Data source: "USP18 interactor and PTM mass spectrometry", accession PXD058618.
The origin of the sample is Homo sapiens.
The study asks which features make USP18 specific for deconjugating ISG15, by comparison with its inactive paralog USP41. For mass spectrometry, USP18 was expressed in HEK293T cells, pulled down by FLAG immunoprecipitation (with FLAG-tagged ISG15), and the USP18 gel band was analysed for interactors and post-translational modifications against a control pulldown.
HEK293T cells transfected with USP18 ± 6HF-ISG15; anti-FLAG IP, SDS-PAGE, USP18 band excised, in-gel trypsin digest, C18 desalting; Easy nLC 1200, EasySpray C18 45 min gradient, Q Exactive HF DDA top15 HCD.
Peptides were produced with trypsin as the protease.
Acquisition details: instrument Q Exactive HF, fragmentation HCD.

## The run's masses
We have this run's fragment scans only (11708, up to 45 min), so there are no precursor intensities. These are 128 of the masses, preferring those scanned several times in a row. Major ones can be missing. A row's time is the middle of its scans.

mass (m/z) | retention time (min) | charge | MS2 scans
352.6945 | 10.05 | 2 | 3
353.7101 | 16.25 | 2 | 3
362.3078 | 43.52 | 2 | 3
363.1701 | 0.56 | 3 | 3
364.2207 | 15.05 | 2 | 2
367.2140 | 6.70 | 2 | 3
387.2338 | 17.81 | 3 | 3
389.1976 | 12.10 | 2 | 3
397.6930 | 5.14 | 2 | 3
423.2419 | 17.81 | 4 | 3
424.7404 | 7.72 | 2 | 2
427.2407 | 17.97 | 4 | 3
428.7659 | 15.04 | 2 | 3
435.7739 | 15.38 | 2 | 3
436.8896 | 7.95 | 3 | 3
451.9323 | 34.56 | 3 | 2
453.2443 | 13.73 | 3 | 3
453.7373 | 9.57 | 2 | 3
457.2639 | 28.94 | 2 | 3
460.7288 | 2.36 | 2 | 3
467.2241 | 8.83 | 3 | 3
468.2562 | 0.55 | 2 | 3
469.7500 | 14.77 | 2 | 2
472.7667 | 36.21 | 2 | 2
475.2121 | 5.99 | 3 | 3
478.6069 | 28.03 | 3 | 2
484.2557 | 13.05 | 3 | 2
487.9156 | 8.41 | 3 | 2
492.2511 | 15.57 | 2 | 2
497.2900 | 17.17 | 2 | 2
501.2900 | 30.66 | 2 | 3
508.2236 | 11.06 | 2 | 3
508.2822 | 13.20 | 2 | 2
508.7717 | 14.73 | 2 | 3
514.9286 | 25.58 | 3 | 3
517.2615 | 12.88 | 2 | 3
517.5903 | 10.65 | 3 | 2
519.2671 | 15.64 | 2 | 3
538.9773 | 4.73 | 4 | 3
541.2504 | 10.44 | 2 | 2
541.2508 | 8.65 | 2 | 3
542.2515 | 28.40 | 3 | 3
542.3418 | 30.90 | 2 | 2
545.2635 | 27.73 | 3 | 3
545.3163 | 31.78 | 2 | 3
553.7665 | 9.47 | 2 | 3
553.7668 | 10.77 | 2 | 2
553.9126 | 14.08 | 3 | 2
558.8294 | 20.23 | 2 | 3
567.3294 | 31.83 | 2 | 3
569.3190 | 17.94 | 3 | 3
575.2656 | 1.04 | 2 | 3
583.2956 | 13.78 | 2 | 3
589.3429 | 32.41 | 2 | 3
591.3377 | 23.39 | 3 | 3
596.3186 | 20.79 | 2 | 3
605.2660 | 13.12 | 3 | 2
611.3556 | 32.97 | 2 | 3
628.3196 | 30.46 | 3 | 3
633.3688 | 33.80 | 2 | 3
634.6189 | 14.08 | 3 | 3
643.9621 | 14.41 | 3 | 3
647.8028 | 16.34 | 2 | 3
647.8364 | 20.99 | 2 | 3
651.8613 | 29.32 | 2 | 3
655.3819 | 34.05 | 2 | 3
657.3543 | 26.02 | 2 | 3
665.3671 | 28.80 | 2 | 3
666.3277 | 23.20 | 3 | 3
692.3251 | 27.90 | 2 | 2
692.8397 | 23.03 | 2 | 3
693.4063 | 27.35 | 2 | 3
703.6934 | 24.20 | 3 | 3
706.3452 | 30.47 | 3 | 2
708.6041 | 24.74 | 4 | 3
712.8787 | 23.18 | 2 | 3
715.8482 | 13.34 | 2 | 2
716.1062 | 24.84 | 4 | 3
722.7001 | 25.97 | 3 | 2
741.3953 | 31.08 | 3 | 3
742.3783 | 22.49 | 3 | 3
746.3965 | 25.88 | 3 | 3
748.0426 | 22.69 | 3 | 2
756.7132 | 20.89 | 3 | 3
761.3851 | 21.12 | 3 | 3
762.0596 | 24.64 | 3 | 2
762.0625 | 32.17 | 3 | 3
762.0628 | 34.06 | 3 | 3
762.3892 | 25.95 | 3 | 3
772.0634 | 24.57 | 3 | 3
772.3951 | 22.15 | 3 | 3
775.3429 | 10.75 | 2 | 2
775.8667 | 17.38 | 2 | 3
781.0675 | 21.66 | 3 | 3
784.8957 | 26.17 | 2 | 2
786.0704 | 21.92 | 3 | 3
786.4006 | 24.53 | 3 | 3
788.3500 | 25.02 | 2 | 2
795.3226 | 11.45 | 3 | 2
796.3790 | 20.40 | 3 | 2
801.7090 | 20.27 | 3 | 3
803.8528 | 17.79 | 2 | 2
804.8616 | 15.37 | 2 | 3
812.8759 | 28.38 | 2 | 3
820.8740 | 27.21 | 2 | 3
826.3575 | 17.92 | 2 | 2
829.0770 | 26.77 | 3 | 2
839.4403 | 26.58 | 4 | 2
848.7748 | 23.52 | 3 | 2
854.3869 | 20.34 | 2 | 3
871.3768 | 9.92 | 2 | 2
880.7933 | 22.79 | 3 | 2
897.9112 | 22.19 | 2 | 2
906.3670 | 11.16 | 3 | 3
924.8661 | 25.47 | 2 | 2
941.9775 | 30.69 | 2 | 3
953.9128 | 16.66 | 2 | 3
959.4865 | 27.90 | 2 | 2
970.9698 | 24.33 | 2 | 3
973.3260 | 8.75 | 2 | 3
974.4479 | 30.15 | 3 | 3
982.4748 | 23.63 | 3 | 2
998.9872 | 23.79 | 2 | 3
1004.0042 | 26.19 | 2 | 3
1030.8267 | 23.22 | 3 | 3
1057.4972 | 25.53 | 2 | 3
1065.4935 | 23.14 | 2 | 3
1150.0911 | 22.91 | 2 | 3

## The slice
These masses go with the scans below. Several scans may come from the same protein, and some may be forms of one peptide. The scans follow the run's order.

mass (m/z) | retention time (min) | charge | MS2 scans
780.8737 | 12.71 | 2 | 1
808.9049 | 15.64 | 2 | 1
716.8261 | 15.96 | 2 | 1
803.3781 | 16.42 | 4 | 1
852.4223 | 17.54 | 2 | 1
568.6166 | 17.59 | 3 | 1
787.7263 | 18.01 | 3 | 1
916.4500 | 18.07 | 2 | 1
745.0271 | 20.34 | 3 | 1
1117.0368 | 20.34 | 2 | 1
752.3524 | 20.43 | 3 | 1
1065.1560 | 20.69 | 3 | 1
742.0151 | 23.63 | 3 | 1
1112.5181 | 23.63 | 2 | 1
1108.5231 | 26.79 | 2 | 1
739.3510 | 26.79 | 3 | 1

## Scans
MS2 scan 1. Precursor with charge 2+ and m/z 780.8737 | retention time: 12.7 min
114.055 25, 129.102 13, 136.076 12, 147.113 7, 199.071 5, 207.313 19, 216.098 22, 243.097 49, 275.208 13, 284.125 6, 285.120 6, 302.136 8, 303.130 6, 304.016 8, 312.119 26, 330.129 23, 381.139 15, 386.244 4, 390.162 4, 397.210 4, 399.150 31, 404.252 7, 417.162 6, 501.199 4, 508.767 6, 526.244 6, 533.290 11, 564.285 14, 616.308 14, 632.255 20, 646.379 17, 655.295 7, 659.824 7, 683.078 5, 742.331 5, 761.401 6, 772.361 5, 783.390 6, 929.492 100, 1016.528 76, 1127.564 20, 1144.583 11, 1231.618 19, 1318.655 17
Candidate: [+42.0106]-AESSQSPADLEEKK
Certainty: 99%
Fragment assignments:
  114.055 b1
  129.102 y1-H2O
  147.113 y1
  216.098 internal SQ
  243.097 b2
  275.208 y2
  284.125 internal PAD
  285.120 internal SSQ-H2O
  302.136 a3
  303.130 internal SSQ
  312.119 b3-H2O
  330.129 b3
  386.244 y3-H2O
  390.162 internal SSQS
  397.210 internal PADL
  399.150 b4-H2O
  404.252 y3
  417.162 b4
  508.767 y9 2+
  533.290 y4
  564.285 y10-NH3 2+
  616.308 y11 2+
  632.255 b6
  646.379 y5
  655.295 internal PADLEE
  659.824 y12 2+
  761.401 y6
  772.361 precursor-NH3 2+
  929.492 y8
  1016.528 y9
  1127.564 y10-NH3
  1144.583 y10
  1231.618 y11
  1318.655 y12

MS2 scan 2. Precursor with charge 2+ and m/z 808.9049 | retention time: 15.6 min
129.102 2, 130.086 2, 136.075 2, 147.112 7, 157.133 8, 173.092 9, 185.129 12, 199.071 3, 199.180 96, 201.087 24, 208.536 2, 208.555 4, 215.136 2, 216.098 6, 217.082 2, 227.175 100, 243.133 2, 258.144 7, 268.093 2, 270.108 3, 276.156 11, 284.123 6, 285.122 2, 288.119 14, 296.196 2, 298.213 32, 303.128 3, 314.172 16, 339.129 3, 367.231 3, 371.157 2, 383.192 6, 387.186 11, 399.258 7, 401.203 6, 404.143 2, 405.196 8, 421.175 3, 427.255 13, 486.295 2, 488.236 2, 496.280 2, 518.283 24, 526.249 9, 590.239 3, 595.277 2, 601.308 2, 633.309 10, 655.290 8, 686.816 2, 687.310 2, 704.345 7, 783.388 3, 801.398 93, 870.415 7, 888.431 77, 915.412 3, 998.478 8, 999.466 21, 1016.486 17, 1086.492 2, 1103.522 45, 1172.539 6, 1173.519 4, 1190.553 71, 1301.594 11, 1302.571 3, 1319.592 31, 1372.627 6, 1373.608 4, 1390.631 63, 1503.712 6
Candidate: ILAESSQSPADLEEK
Certainty: 99%
Fragment assignments:
  129.102 y1-H2O
  130.086 y1-NH3
  147.112 y1
  157.133 internal LA-CO
  173.092 internal AE-CO
  185.129 internal LA
  199.071 internal ES-H2O
  199.180 a2
  201.087 internal AE
  216.098 internal SQ
  217.082 internal ES
  227.175 b2
  243.133 internal LE
  258.144 y2-H2O
  270.108 internal AES-H2O
  276.156 y2
  284.123 internal PAD
  288.119 internal AES
  298.213 b3
  303.128 internal SSQ
  314.172 internal LAE
  371.157 internal SPAD
  387.186 y3-H2O
  399.258 a4
  401.203 y7 2+
  405.196 y3
  427.255 b4
  496.280 b5-H2O
  518.283 y4
  526.249 internal PADLE
  633.309 y5
  655.290 internal PADLEE
  686.816 y13-H2O 2+
  704.345 y6
  783.388 y7-H2O
  801.398 y7
  870.415 y8-H2O
  888.431 y8
  998.478 y9-H2O
  999.466 y9-NH3
  1016.486 y9
  1086.492 y10-NH3
  1103.522 y10
  1172.539 y11-H2O
  1173.519 y11-NH3
  1190.553 y11
  1301.594 y12-H2O
  1302.571 y12-NH3
  1319.592 y12
  1372.627 y13-H2O
  1373.608 y13-NH3
  1390.631 y13
  1503.712 y14

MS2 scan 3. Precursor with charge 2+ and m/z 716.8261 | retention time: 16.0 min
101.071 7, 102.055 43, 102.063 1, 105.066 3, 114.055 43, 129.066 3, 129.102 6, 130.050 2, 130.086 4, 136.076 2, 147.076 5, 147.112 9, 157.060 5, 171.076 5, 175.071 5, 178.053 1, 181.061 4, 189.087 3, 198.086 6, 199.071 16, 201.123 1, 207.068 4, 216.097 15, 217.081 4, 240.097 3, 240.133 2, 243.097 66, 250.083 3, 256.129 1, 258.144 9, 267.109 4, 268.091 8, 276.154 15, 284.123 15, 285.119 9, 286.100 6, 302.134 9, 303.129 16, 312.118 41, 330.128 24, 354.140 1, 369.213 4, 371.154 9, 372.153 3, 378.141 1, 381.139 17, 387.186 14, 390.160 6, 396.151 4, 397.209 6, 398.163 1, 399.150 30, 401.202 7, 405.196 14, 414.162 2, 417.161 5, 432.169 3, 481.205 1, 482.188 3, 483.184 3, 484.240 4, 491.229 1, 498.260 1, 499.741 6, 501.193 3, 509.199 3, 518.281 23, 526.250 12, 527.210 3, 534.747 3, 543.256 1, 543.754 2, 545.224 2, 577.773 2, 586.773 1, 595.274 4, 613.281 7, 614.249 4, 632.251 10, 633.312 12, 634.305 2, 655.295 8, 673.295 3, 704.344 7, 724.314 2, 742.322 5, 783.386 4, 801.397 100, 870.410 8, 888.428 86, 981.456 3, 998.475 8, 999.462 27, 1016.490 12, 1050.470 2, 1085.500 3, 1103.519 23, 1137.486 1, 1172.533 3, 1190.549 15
Against scan 1, the neutral mass is about 128.10 Da lighter. Recurring here: that scan's b1, b2, b3, b4, b6 and y1. Moved by the same mass: that scan's y3 to 276.154 (y2 here), y4 to 405.196 (y3 here), y5 to 518.281 (y4 here), y6 to 633.312 (y5 here), y8 to 801.397 (y7 here).
Candidate: [+42.0106]-AESSQSPADLEEK
Certainty: 99%
Fragment assignments:
  101.071 Q immonium
  102.055 E immonium
  114.055 b1
  129.102 y1-H2O
  130.086 y1-NH3
  147.076 internal SS-CO
  147.112 y1
  157.060 internal SS-H2O
  175.071 internal SS
  189.087 internal ES-CO
  198.086 internal SQ-H2O
  199.071 internal ES-H2O
  216.097 internal SQ
  217.081 internal ES
  243.097 b2
  256.129 internal SPA
  258.144 y2-H2O
  276.154 y2
  284.123 internal PAD
  285.119 internal SSQ-H2O
  302.134 a3
  303.129 internal SSQ
  312.118 b3-H2O
  330.128 b3
  371.154 internal SPAD
  387.186 y3-H2O
  390.160 internal SSQS
  397.209 internal PADL
  399.150 b4-H2O
  401.202 y7 2+
  405.196 y3
  417.161 b4
  432.169 internal ESSQ
  499.741 y9-H2O 2+
  518.281 y4
  526.250 internal PADLE
  527.210 b5-H2O
  543.256 y10-H2O 2+
  543.754 y10-NH3 2+
  545.224 b5
  586.773 y11-H2O 2+
  632.251 b6
  633.312 y5
  655.295 internal PADLEE
  704.344 y6
  783.386 y7-H2O
  801.397 y7
  870.410 y8-H2O
  888.428 y8
  998.475 y9-H2O
  999.462 y9-NH3
  1016.490 y9
  1085.500 y10-H2O
  1103.519 y10
  1172.533 y11-H2O
  1190.549 y11

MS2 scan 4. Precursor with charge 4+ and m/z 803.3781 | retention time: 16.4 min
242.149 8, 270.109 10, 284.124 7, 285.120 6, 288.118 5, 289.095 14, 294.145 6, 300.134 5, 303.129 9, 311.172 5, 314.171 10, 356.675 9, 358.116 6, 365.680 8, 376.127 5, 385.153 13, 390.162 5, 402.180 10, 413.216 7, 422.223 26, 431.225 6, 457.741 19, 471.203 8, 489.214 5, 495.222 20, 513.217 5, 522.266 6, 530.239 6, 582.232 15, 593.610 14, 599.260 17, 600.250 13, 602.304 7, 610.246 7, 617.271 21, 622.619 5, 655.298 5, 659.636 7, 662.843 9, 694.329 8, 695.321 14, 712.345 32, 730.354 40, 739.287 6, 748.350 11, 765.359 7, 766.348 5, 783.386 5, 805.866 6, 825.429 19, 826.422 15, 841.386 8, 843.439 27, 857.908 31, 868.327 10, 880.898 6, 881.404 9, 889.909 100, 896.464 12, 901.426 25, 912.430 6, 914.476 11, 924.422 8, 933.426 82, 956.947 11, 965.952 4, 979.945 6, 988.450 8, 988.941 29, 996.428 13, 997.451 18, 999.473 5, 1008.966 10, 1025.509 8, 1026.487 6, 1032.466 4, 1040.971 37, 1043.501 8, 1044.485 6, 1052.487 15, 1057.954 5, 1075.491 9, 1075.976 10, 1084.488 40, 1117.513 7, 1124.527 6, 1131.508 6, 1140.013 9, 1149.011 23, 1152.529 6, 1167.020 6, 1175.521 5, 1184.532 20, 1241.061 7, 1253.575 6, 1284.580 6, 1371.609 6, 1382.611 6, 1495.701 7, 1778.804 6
Candidate: QIC[+57.0215]QSILAESSQSPADLEEKKEEDSNM[+15.9949]K
Certainty: 99%
Fragment assignments:
  242.149 b2
  270.109 internal AES-H2O
  284.124 internal PAD
  285.120 internal SSQ-H2O
  288.118 internal AES
  289.095 internal C[+57.0215]Q
  294.145 y2
  303.129 internal SSQ
  314.171 internal LAE
  358.116 internal C[+57.0215]QS-H2O
  376.127 internal C[+57.0215]QS
  385.153 b3-NH3
  390.162 internal SSQS
  402.180 b3
  431.225 y4-CH4SO
  489.214 internal IC[+57.0215]QS
  495.222 y4
  513.217 b4-NH3
  530.239 b4
  593.610 y15 3+
  599.260 b5-H2O
  600.250 b5-NH3
  610.246 y5
  617.271 b5
  622.619 y16 3+
  655.298 internal PADLEE
  712.345 b6-H2O
  730.354 b6
  739.287 y6
  748.350 y12 2+
  766.348 y20 3+
  805.866 y13 2+
  825.429 b7-H2O
  826.422 b7-NH3
  841.386 y14 2+
  843.439 b7
  857.908 y15-CH4SO 2+
  868.327 y7
  880.898 y15-H2O 2+
  881.404 y15-NH3 2+
  889.909 y15 2+
  896.464 b8-H2O
  901.426 y16-CH4SO 2+
  914.476 b8
  924.422 y16-H2O 2+
  933.426 y16 2+
  988.450 y17-H2O 2+
  988.941 y17-NH3 2+
  996.428 y8
  997.451 y17 2+
  1008.966 y18-CH4SO 2+
  1025.509 b9-H2O
  1026.487 b9-NH3
  1032.466 y18-NH3 2+
  1040.971 y18 2+
  1052.487 y19-CH4SO 2+
  1075.491 y19-H2O 2+
  1075.976 y19-NH3 2+
  1084.488 y19 2+
  1124.527 y9
  1140.013 y20-H2O 2+
  1149.011 y20 2+
  1152.529 y21-CH4SO 2+
  1175.521 y21-H2O 2+
  1184.532 y21 2+
  1241.061 y22 2+
  1253.575 y10
  1382.611 y11
  1495.701 y12
  1778.804 y15

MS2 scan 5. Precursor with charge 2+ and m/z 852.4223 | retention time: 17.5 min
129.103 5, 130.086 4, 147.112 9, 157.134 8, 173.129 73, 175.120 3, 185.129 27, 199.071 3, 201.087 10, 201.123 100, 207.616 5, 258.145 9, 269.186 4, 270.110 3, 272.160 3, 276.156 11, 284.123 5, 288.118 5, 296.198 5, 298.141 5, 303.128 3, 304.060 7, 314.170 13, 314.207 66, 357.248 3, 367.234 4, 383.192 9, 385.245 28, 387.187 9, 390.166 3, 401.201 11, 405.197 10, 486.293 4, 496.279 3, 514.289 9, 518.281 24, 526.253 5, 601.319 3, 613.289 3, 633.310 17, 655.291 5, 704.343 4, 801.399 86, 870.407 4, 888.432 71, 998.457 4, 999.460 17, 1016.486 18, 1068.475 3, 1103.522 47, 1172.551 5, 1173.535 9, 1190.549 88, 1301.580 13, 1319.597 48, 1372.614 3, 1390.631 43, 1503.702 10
Compared with scan 2, the neutral mass is about 87.03 Da heavier. The peaks in common include scan 2's y6, y7, y8, y9, y10, y11, y12 and y13. Moved by the same mass: scan 2's b2 to 314.207 (b3 here), b3 to 385.245 (b4 here), b4 to 514.289 (b5 here).
Candidate: SILAESSQSPADLEEK
Certainty: 99%
Fragment assignments:
  129.103 y1-H2O
  130.086 y1-NH3
  147.112 y1
  157.134 internal LA-CO
  173.129 a2
  185.129 internal LA
  201.087 internal AE
  201.123 b2
  258.145 y2-H2O
  270.110 internal AES-H2O
  276.156 y2
  284.123 internal PAD
  288.118 internal AES
  296.198 b3-H2O
  303.128 internal SSQ
  314.170 internal LAE
  314.207 b3
  357.248 a4
  367.234 b4-H2O
  385.245 b4
  387.187 y3-H2O
  401.201 internal LAES
  405.197 y3
  486.293 a5
  496.279 b5-H2O
  514.289 b5
  518.281 y4
  526.253 internal PADLE
  601.319 b6
  633.310 y5
  655.291 internal PADLEE
  704.343 y6
  801.399 y7
  888.432 y8
  999.460 y9-NH3
  1016.486 y9
  1103.522 y10
  1172.551 y11-H2O
  1173.535 y11-NH3
  1190.549 y11
  1301.580 y12-H2O
  1319.597 y12
  1372.614 y13-H2O
  1390.631 y13

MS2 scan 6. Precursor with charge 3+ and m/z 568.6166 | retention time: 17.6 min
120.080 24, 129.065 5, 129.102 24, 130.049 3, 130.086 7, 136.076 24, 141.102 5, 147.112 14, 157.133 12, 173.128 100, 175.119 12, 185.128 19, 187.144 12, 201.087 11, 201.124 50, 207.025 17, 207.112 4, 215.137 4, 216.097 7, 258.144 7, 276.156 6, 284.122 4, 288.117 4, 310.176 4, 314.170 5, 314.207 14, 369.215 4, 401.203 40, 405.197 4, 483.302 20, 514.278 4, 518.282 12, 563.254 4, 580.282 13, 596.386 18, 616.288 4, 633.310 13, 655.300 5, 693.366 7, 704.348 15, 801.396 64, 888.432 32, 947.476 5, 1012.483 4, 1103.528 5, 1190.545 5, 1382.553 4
The same neutral mass as scan 5, in a different charge state and at about the same time. Shared peaks include scan 5's y3, y4, y5, y6, y7, y8, y10 and y11.
Candidate: SILAESSQSPADLEEK
Certainty: 99%
Fragment assignments:
  129.102 y1-H2O
  130.086 y1-NH3
  147.112 y1
  157.133 internal LA-CO
  173.128 a2
  185.128 internal LA
  201.087 internal AE
  201.124 b2
  216.097 internal SQ
  258.144 y2-H2O
  276.156 y2
  284.122 internal PAD
  288.117 internal AES
  314.170 internal LAE
  314.207 b3
  401.203 y7 2+
  405.197 y3
  518.282 y4
  616.288 y5-NH3
  633.310 y5
  704.348 y6
  801.396 y7
  888.432 y8
  1103.528 y10
  1190.545 y11

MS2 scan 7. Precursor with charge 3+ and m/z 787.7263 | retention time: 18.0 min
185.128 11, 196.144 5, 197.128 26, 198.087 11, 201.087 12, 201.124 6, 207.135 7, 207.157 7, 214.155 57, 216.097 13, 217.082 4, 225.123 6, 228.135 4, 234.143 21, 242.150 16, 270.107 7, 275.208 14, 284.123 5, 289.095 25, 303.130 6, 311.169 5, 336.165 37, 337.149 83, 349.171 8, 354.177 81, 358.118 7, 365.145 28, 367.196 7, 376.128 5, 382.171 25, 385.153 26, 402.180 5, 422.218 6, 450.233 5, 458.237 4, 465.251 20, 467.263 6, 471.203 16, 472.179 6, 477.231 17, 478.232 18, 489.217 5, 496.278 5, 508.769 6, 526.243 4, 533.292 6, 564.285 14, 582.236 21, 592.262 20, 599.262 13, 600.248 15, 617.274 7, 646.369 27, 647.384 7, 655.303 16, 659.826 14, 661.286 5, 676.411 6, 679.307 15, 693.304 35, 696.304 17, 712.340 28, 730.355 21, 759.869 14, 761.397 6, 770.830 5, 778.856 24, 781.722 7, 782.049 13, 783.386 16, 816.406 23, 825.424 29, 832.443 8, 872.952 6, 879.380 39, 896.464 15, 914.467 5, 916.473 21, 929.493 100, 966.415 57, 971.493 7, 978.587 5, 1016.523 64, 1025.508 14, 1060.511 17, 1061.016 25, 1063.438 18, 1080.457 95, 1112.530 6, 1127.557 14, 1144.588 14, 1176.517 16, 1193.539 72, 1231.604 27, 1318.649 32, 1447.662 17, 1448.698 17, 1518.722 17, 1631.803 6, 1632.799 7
Compared with scan 1, the neutral mass is about 800.42 Da heavier. Shared peaks include scan 1's y6, y8, y9, y9 2+, y10, y11, y12 and y12 2+. Shifted by that mass: scan 1's b1 to 914.467 (b8 here).
Candidate: QIC[+57.0215]QSILAESSQSPADLEEKK
Certainty: 99%
Fragment assignments:
  185.128 internal LA
  198.087 internal QS-H2O
  201.087 internal AE
  201.124 internal SI
  214.155 a2
  216.097 internal QS
  217.082 internal ES
  225.123 b2-NH3
  242.150 b2
  275.208 y2
  284.123 internal PAD
  289.095 internal C[+57.0215]Q
  303.130 internal SSQ
  358.118 internal C[+57.0215]QS-H2O
  376.128 internal C[+57.0215]QS
  385.153 b3-NH3
  402.180 b3
  465.251 y8 2+
  508.769 y9 2+
  533.292 y4
  564.285 y10-NH3 2+
  599.262 b5-H2O
  600.248 b5-NH3
  617.274 b5
  646.369 y5
  659.826 y12 2+
  712.340 b6-H2O
  730.355 b6
  759.869 y14 2+
  761.397 y6
  781.722 precursor-H2O 3+
  782.049 precursor-NH3 3+
  816.406 y15 2+
  825.424 b7-H2O
  832.443 y7
  872.952 y16 2+
  896.464 b8-H2O
  914.467 b8
  916.473 y17 2+
  929.493 y8
  971.493 y18-H2O 2+
  1016.523 y9
  1025.508 b9-H2O
  1060.511 y19 2+
  1061.016 y19 2+ 13C
  1112.530 b10-H2O
  1127.557 y10-NH3
  1144.588 y10
  1231.604 y11
  1318.649 y12
  1518.722 y14
  1631.803 y15
  1632.799 y15 13C

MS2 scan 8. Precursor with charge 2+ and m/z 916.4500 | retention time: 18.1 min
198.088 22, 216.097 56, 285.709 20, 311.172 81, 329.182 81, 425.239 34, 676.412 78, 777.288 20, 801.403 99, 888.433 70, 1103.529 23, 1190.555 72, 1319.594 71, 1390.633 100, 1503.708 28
Compared with scan 5, this peptide measures about 128.06 Da heavier. Recurring here: scan 5's y7, y8, y10, y11, y12 and y13. Moved by the same mass: scan 5's b2 to 329.182 (b3 here).
Candidate: QSILAESSQSPADLEEK
Certainty: 99%
Fragment assignments:
  198.088 b2-H2O
  216.097 b2
  311.172 b3-H2O
  329.182 b3
  425.239 b4-NH3
  801.403 y7
  888.433 y8
  1103.529 y10
  1190.555 y11
  1319.594 y12
  1390.633 y13
  1503.708 y14

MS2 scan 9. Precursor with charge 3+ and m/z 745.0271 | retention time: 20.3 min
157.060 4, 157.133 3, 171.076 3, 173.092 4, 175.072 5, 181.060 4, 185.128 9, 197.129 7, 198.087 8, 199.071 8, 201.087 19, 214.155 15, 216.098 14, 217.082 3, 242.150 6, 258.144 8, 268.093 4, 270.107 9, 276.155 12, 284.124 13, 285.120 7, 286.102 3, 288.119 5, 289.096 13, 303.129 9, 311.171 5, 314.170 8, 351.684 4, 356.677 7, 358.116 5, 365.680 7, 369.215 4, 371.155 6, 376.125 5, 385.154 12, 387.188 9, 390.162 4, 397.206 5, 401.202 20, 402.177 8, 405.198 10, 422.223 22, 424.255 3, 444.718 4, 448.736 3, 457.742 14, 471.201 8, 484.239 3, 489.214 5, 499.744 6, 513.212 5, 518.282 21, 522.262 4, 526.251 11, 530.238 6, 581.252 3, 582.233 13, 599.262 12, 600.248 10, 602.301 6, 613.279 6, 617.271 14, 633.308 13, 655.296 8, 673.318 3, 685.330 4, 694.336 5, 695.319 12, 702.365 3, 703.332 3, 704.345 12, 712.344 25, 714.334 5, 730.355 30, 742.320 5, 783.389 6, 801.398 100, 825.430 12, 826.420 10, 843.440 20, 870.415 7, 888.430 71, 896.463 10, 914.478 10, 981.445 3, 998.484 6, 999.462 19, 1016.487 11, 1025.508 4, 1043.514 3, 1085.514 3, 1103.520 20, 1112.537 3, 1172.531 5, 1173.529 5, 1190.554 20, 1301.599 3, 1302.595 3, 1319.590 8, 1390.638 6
Relative to scan 7, this peptide measures about 128.10 Da lighter. Shared peaks include that scan's b2, b3, b5, b6 and b8. Shifted by that mass: that scan's y4 to 405.198 (y3 here), y5 to 518.282 (y4 here), y6 to 633.308 (y5 here), y7 to 704.345 (y6 here), y8 to 801.398 (y7 here).
Candidate: QIC[+57.0215]QSILAESSQSPADLEEK
Certainty: 99%
Fragment assignments:
  157.060 internal SS-H2O
  157.133 internal LA-CO
  173.092 internal AE-CO
  175.072 internal SS
  185.128 internal LA
  198.087 internal QS-H2O
  199.071 internal ES-H2O
  201.087 internal AE
  214.155 a2
  216.098 internal QS
  217.082 internal ES
  242.150 b2
  258.144 y2-H2O
  270.107 internal AES-H2O
  276.155 y2
  284.124 internal PAD
  285.120 internal SSQ-H2O
  288.119 internal AES
  289.096 internal C[+57.0215]Q
  303.129 internal SSQ
  314.170 internal LAE
  371.155 internal SPAD
  385.154 b3-NH3
  387.188 y3-H2O
  390.162 internal SSQS
  397.206 internal PADL
  401.202 y7 2+
  402.177 b3
  405.198 y3
  444.718 y8 2+
  489.214 internal IC[+57.0215]QS
  499.744 y9-H2O 2+
  513.212 b4-NH3
  518.282 y4
  526.251 internal PADLE
  530.238 b4
  599.262 b5-H2O
  600.248 b5-NH3
  617.271 b5
  633.308 y5
  655.296 internal PADLEE
  704.345 y6
  712.344 b6-H2O
  730.355 b6
  783.389 y7-H2O
  801.398 y7
  825.430 b7-H2O
  826.420 b7-NH3
  843.440 b7
  870.415 y8-H2O
  888.430 y8
  896.463 b8-H2O
  914.478 b8
  998.484 y9-H2O
  999.462 y9-NH3
  1016.487 y9
  1025.508 b9-H2O
  1043.514 b9
  1085.514 y10-H2O
  1103.520 y10
  1112.537 b10-H2O
  1172.531 y11-H2O
  1173.529 y11-NH3
  1190.554 y11
  1319.590 y12
  1390.638 y13

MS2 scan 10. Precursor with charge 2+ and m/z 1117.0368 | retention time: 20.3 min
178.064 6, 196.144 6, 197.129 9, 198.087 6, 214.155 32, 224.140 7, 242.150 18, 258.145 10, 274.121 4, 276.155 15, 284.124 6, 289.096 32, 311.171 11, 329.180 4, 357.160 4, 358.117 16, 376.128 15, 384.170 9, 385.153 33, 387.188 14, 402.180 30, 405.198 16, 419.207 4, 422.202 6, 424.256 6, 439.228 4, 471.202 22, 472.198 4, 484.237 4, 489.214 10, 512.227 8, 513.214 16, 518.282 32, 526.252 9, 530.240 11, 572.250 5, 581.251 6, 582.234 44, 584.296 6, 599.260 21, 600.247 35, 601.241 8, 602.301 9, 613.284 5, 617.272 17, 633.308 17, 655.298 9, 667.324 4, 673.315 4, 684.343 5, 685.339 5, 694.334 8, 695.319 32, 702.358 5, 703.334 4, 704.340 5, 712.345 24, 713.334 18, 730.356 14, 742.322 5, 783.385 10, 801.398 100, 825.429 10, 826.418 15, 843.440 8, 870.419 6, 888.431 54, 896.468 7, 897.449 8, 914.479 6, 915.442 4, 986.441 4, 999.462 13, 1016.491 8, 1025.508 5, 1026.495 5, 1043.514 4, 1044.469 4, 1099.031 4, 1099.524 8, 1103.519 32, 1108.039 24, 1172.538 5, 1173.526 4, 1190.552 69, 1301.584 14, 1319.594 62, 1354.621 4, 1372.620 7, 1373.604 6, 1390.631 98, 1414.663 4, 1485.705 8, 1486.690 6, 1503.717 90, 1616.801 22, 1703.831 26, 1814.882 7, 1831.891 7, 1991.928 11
Same neutral mass as scan 9, at another charge and at about the same time. Shared peaks include that scan's y6, y7, y8, y9, y10, y11, y12 and y13.
Candidate: QIC[+57.0215]QSILAESSQSPADLEEK
Certainty: 99%
Fragment assignments:
  214.155 a2
  224.140 b2-H2O
  242.150 b2
  258.145 y2-H2O
  274.121 internal IC[+57.0215]
  276.155 y2
  284.124 internal PAD
  289.096 internal C[+57.0215]Q
  311.171 internal QSI-H2O
  329.180 internal QSI
  358.117 internal C[+57.0215]QS-H2O
  376.128 internal C[+57.0215]QS
  384.170 b3-H2O
  385.153 b3-NH3
  387.188 y3-H2O
  402.180 b3
  405.198 y3
  489.214 internal IC[+57.0215]QS
  512.227 b4-H2O
  513.214 b4-NH3
  518.282 y4
  526.252 internal PADLE
  530.240 b4
  599.260 b5-H2O
  600.247 b5-NH3
  617.272 b5
  633.308 y5
  655.298 internal PADLEE
  702.358 a6
  704.340 y6
  712.345 b6-H2O
  713.334 b6-NH3
  730.356 b6
  783.385 y7-H2O
  801.398 y7
  825.429 b7-H2O
  826.418 b7-NH3
  843.440 b7
  870.419 y8-H2O
  888.431 y8
  896.468 b8-H2O
  897.449 b8-NH3
  914.479 b8
  999.462 y9-NH3
  1016.491 y9
  1025.508 b9-H2O
  1026.495 b9-NH3
  1043.514 b9
  1103.519 y10
  1108.039 precursor-H2O 2+
  1172.538 y11-H2O
  1173.526 y11-NH3
  1190.552 y11
  1301.584 y12-H2O
  1319.594 y12
  1372.620 y13-H2O
  1373.604 y13-NH3
  1390.631 y13
  1414.663 b13-H2O
  1485.705 y14-H2O
  1486.690 y14-NH3
  1503.717 y14
  1616.801 y15
  1703.831 y16
  1831.891 y17
  1991.928 y18

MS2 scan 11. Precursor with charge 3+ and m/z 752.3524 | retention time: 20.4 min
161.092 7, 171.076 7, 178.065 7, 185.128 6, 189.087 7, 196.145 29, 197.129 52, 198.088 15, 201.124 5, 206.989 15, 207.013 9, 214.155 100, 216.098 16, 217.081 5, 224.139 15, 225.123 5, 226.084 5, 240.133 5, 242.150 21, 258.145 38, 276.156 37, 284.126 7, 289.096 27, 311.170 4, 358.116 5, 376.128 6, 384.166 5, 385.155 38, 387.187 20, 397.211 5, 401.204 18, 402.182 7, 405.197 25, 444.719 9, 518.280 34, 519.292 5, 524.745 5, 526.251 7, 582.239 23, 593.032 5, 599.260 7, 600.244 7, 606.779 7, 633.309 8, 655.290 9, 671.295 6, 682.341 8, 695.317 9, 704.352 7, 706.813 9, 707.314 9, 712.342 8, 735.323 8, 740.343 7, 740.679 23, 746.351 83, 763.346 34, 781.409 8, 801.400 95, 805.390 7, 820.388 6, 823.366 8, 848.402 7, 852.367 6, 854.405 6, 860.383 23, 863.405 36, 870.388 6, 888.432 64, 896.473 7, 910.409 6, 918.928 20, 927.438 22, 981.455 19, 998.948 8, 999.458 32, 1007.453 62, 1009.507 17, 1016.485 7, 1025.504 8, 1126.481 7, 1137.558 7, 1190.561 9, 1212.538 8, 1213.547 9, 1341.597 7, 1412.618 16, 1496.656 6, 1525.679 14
Relative to scan 9, the neutral mass is about 21.98 Da heavier. Shared peaks include that scan's y5, y6, y7, y7 2+, y8, y8 2+, y9 and y11. Shifted by that mass: that scan's y13 to 1412.618.
Candidate: QIC[+57.0215]QSILAESSQSPADLEEK with a sodium ion in place of a proton (+21.982 Da) (unlocalised)
Certainty: 90%
Fragment assignments:
  185.128 internal LA
  198.088 internal QS-H2O
  201.124 internal SI
  214.155 a2
  216.098 internal QS
  224.139 b2-H2O
  225.123 b2-NH3
  242.150 b2
  258.145 y2-H2O
  276.156 y2
  284.126 internal PAD
  289.096 internal C[+57.0215]Q
  358.116 internal C[+57.0215]QS-H2O
  376.128 internal C[+57.0215]QS
  384.166 b3-H2O
  385.155 b3-NH3
  387.187 y3-H2O
  397.211 internal PADL
  401.204 y7 2+
  402.182 b3
  405.197 y3
  444.719 y8 2+
  518.280 y4
  526.251 internal PADLE
  599.260 b5-H2O
  600.244 b5-NH3
  633.309 y5
  655.290 internal PADLEE
  671.295 y12 2+
  704.352 y6
  706.813 y13 2+
  707.314 y13 2+ 13C
  712.342 b6-H2O
  746.351 precursor-H2O 3+
  763.346 y14 2+
  801.400 y7
  854.405 y16-H2O 2+
  863.405 y16 2+
  888.432 y8
  896.473 b8-H2O
  918.928 y17-NH3 2+
  927.438 y17 2+
  998.948 y18-NH3 2+
  999.458 y9-NH3
  1007.453 y18 2+
  1016.485 y9
  1190.561 y11
  1341.597 y12
  1412.618 y13
  1525.679 y14

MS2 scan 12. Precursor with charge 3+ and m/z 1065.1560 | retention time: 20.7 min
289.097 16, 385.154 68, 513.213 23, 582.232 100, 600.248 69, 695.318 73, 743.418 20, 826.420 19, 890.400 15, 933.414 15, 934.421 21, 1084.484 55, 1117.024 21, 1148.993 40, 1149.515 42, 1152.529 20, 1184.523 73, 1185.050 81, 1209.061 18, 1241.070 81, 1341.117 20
Against scan 4, this peptide measures about 17.04 Da lighter. The peaks in common include that scan's y16 2+, y19 2+, y20 2+, y21 2+ and y22 2+. Moved by the same mass: that scan's b4 to 513.213, b5 to 600.248, b7 to 826.420.
Candidate: [-17.0265]-QIC[+57.0215]QSILAESSQSPADLEEKKEEDSNM[+15.9949]K
Certainty: 90%
Fragment assignments:
  289.097 internal C[+57.0215]Q
  385.154 b3
  513.213 b4
  582.232 b5-H2O
  600.248 b5
  695.318 b6-H2O
  826.420 b7
  933.414 y16 2+
  1084.484 y19 2+
  1148.993 y20 2+
  1152.529 y21-CH4SO 2+
  1184.523 y21 2+
  1209.061 y22-CH4SO 2+
  1241.070 y22 2+
  1341.117 y24 2+

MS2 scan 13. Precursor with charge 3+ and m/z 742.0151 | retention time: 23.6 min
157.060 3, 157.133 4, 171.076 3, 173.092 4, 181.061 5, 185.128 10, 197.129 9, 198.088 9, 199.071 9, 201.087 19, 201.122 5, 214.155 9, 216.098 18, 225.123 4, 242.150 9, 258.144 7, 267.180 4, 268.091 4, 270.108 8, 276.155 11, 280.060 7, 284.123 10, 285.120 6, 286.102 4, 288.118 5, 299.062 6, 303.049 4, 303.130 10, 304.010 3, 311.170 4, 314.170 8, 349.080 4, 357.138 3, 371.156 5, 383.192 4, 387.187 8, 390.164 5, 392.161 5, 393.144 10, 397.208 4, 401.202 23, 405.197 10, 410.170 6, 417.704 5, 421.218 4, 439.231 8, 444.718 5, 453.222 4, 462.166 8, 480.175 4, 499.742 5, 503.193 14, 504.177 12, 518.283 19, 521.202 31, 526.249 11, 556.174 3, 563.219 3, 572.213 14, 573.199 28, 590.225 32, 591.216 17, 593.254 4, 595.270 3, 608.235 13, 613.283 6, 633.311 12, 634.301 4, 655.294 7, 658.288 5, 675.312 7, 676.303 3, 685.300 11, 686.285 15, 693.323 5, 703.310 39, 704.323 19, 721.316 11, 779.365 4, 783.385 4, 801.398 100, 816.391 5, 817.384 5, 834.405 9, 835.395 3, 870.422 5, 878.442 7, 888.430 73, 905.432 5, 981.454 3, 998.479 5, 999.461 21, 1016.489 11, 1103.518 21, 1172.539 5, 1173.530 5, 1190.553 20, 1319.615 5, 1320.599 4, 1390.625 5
Relative to scan 10, the neutral mass is about 9.04 Da lighter. Recurring here: scan 10's y4, y5, y7, y8, y9, y10, y11 and y13. Shifted by that mass: scan 10's b3 to 393.144, b4 to 521.202, b5 to 608.235, b6 to 721.316, b7 to 834.405.
Candidate: QIC[+47.9847]QSILAESSQSPADLEEK
Certainty: 90%
Fragment assignments:
  157.133 internal LA-CO
  173.092 internal AE-CO
  185.128 internal LA
  198.088 internal QS-H2O
  201.087 internal AE
  201.122 internal SI
  214.155 a2
  216.098 internal QS
  225.123 b2-NH3
  242.150 b2
  258.144 y2-H2O
  270.108 internal AES-H2O
  276.155 y2
  280.060 internal C[+47.9847]Q
  284.123 internal PAD
  285.120 internal SSQ-H2O
  288.118 internal AES
  303.130 internal SSQ
  314.170 internal LAE
  371.156 internal SPAD
  387.187 y3-H2O
  390.164 internal SSQS
  393.144 b3
  397.208 internal PADL
  401.202 y7 2+
  405.197 y3
  444.718 y8 2+
  480.175 internal IC[+47.9847]QS
  499.742 y9-H2O 2+
  503.193 b4-H2O
  504.177 b4-NH3
  518.283 y4
  521.202 b4
  526.249 internal PADLE
  590.225 b5-H2O
  608.235 b5
  633.311 y5
  655.294 internal PADLEE
  693.323 a6
  703.310 b6-H2O
  721.316 b6
  783.385 y7-H2O
  801.398 y7
  816.391 b7-H2O
  817.384 b7-NH3
  834.405 b7
  870.422 y8-H2O
  888.430 y8
  905.432 b8
  998.479 y9-H2O
  999.461 y9-NH3
  1016.489 y9
  1103.518 y10
  1172.539 y11-H2O
  1173.530 y11-NH3
  1190.553 y11
  1390.625 y13

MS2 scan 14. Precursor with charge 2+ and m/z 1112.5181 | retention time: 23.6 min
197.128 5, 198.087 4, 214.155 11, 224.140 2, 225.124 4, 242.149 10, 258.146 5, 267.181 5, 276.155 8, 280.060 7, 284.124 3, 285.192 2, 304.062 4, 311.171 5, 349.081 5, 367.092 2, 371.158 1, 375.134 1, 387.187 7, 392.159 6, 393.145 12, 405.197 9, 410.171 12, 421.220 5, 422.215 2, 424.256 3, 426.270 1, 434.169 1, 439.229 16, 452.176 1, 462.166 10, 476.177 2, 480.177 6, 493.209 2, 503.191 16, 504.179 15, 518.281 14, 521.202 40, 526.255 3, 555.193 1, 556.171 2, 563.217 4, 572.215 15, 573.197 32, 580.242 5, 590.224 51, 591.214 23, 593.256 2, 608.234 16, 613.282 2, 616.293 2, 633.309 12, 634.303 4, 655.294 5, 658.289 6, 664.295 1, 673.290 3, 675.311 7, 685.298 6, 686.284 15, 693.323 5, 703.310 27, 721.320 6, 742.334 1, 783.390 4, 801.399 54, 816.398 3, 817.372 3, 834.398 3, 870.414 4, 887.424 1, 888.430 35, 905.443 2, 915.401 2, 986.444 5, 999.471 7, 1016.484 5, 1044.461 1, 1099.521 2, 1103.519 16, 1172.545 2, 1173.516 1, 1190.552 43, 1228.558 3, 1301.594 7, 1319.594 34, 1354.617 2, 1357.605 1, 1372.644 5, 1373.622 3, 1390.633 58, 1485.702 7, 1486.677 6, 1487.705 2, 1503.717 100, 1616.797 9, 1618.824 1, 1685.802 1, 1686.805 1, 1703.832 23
Same neutral mass as scan 13, in a different charge state and at about the same time. Shared peaks include scan 13's y4, y5, y7, y8, y9, y10, y11 and y13.
Candidate: QIC[+47.9847]QSILAESSQSPADLEEK
Certainty: 90%
Fragment assignments:
  214.155 a2
  224.140 b2-H2O
  225.124 b2-NH3
  242.149 b2
  258.146 y2-H2O
  276.155 y2
  280.060 internal C[+47.9847]Q
  284.124 internal PAD
  349.081 internal C[+47.9847]QS-H2O
  367.092 internal C[+47.9847]QS
  371.158 internal SPAD
  375.134 b3-H2O
  387.187 y3-H2O
  393.145 b3
  405.197 y3
  480.177 internal IC[+47.9847]QS
  493.209 a4
  503.191 b4-H2O
  504.179 b4-NH3
  518.281 y4
  521.202 b4
  580.242 a5
  590.224 b5-H2O
  608.234 b5
  633.309 y5
  655.294 internal PADLEE
  693.323 a6
  703.310 b6-H2O
  721.320 b6
  783.390 y7-H2O
  801.399 y7
  816.398 b7-H2O
  817.372 b7-NH3
  834.398 b7
  870.414 y8-H2O
  887.424 b8-H2O
  888.430 y8
  905.443 b8
  999.471 y9-NH3
  1016.484 y9
  1103.519 y10
  1172.545 y11-H2O
  1173.516 y11-NH3
  1190.552 y11
  1301.594 y12-H2O
  1319.594 y12
  1390.633 y13
  1485.702 y14-H2O
  1486.677 y14-NH3
  1503.717 y14
  1616.797 y15
  1686.805 y16-NH3
  1703.832 y16

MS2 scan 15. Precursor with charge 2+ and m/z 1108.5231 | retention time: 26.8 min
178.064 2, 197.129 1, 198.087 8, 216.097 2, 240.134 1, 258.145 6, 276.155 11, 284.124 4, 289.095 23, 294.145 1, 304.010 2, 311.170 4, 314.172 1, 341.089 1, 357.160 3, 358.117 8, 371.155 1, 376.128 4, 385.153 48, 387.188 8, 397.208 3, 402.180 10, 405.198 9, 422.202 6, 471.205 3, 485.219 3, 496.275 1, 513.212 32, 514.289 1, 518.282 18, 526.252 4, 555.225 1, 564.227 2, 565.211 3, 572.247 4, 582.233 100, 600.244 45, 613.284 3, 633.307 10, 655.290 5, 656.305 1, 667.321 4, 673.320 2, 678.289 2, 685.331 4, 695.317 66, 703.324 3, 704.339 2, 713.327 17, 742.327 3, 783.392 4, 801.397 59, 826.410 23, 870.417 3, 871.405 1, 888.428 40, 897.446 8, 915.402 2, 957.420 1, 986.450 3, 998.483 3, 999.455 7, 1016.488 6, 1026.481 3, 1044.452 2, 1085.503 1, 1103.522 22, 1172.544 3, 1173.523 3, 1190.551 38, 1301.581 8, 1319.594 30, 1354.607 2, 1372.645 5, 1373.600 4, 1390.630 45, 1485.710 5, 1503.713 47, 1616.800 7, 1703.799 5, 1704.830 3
Compared with scan 10, this peptide measures about 17.03 Da lighter. The peaks in common include scan 10's y8, y9, y10, y11, y12, y13, y14 and y15. Shifted by that mass: that scan's b3 to 385.153, b4 to 513.212, b5 to 600.244, b6 to 713.327, b7 to 826.410.
Candidate: [-17.0265]-QIC[+57.0215]QSILAESSQSPADLEEK
Certainty: 99%
Fragment assignments:
  197.129 a2
  198.087 internal QS-H2O
  216.097 internal QS
  258.145 y2-H2O
  276.155 y2
  284.124 internal PAD
  289.095 internal C[+57.0215]Q
  314.172 internal LAE
  357.160 a3
  358.117 internal C[+57.0215]QS-H2O
  371.155 internal SPAD
  376.128 internal C[+57.0215]QS
  385.153 b3
  387.188 y3-H2O
  397.208 internal PADL
  402.180 internal IC[+57.0215]Q
  405.198 y3
  485.219 a4
  513.212 b4
  518.282 y4
  526.252 internal PADLE
  572.247 a5
  582.233 b5-H2O
  600.244 b5
  633.307 y5
  655.290 internal PADLEE
  685.331 a6
  695.317 b6-H2O
  704.339 y6
  713.327 b6
  783.392 y7-H2O
  801.397 y7
  826.410 b7
  870.417 y8-H2O
  871.405 y8-NH3
  888.428 y8
  897.446 b8
  998.483 y9-H2O
  999.455 y9-NH3
  1016.488 y9
  1026.481 b9
  1085.503 y10-H2O
  1103.522 y10
  1172.544 y11-H2O
  1173.523 y11-NH3
  1190.551 y11
  1301.581 y12-H2O
  1319.594 y12
  1373.600 y13-NH3
  1390.630 y13
  1485.710 y14-H2O
  1503.713 y14
  1616.800 y15

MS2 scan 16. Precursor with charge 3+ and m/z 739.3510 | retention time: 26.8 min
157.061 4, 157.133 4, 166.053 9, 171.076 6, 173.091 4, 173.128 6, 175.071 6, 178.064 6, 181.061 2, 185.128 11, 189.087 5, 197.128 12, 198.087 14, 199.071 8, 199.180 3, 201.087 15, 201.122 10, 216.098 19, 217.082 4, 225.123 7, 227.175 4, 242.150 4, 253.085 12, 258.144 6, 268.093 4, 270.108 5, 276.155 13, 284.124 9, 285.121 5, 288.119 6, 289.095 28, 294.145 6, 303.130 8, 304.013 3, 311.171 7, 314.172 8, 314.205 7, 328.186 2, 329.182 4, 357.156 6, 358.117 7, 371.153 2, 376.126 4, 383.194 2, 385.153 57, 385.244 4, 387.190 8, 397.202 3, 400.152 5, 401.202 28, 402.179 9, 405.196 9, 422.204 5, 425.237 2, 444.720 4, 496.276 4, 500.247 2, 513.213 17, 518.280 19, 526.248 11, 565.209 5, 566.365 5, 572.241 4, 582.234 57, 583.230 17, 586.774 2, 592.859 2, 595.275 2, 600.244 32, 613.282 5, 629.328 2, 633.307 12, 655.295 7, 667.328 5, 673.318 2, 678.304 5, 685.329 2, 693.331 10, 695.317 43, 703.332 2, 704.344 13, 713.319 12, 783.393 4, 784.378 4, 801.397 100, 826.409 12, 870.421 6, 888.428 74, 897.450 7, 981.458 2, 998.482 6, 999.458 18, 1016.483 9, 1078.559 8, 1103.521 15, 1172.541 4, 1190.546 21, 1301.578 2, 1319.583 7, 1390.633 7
Same neutral mass as scan 15, in a different charge state and at about the same time. The peaks in common include that scan's y6, y7, y8, y9, y10, y11, y12 and y13.
Candidate: [-17.0265]-QIC[+57.0215]QSILAESSQSPADLEEK
Certainty: 99%
Fragment assignments:
  157.061 internal SS-H2O
  157.133 internal LA-CO
  173.091 internal AE-CO
  173.128 internal SI-CO
  175.071 internal SS
  185.128 internal LA
  189.087 internal ES-CO
  197.128 a2
  198.087 internal QS-H2O
  199.071 internal ES-H2O
  199.180 internal IL-CO
  201.087 internal AE
  201.122 internal SI
  216.098 internal QS
  217.082 internal ES
  225.123 b2
  227.175 internal IL
  258.144 y2-H2O
  270.108 internal AES-H2O
  276.155 y2
  284.124 internal PAD
  285.121 internal SSQ-H2O
  288.119 internal AES
  289.095 internal C[+57.0215]Q
  303.130 internal SSQ
  311.171 internal QSI-H2O
  314.172 internal LAE
  314.205 internal SIL
  329.182 internal QSI
  357.156 a3
  358.117 internal C[+57.0215]QS-H2O
  371.153 internal SPAD
  376.126 internal C[+57.0215]QS
  385.153 b3
  385.244 internal SILA
  387.190 y3-H2O
  401.202 y7 2+
  402.179 internal IC[+57.0215]Q
  405.196 y3
  444.720 y8 2+
  513.213 b4
  518.280 y4
  526.248 internal PADLE
  582.234 b5-H2O
  586.774 y11-H2O 2+
  600.244 b5
  633.307 y5
  655.295 internal PADLEE
  685.329 a6
  695.317 b6-H2O
  704.344 y6
  713.319 b6
  783.393 y7-H2O
  784.378 y7-NH3
  801.397 y7
  826.409 b7
  870.421 y8-H2O
  888.428 y8
  897.450 b8
  998.482 y9-H2O
  999.458 y9-NH3
  1016.483 y9
  1103.521 y10
  1172.541 y11-H2O
  1190.546 y11
  1301.578 y12-H2O
  1319.583 y12
  1390.633 y13

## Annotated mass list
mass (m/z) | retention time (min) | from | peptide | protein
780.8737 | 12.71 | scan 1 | [+42.0106]-AESSQSPADLEEKK | USP18
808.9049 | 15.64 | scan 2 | ILAESSQSPADLEEK | USP18
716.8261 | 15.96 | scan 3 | [+42.0106]-AESSQSPADLEEK | USP18
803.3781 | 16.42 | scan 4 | QIC[+57.0215]QSILAESSQSPADLEEKKEEDSNM[+15.9949]K | USP18
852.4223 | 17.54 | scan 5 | SILAESSQSPADLEEK | USP18
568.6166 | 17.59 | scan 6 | SILAESSQSPADLEEK | USP18
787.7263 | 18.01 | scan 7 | QIC[+57.0215]QSILAESSQSPADLEEKK | USP18
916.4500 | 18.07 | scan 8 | QSILAESSQSPADLEEK | USP18
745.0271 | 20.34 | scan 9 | QIC[+57.0215]QSILAESSQSPADLEEK | USP18
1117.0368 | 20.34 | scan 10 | QIC[+57.0215]QSILAESSQSPADLEEK | USP18
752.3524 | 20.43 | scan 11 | QIC[+57.0215]QSILAESSQSPADLEEK, carrying a sodium ion in place of a proton (+21.982 Da) at an undetermined site | USP18
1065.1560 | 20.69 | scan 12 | [-17.0265]-QIC[+57.0215]QSILAESSQSPADLEEKKEEDSNM[+15.9949]K | USP18
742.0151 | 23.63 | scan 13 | QIC[+47.9847]QSILAESSQSPADLEEK | USP18
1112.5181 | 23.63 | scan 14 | QIC[+47.9847]QSILAESSQSPADLEEK | USP18
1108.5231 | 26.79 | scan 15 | [-17.0265]-QIC[+57.0215]QSILAESSQSPADLEEK | USP18
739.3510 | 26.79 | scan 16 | [-17.0265]-QIC[+57.0215]QSILAESSQSPADLEEK | USP18

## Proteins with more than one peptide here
- Scans 1, 2, 3, 4, 5, 6, 7, 8, 9, 10, 11, 12, 13, 14, 15 and 16: 8 peptides of Ubl carboxyl-terminal hydrolase 18 (USP18, Q9UMW8). These scans cover residues 10-37 of its 372 residues.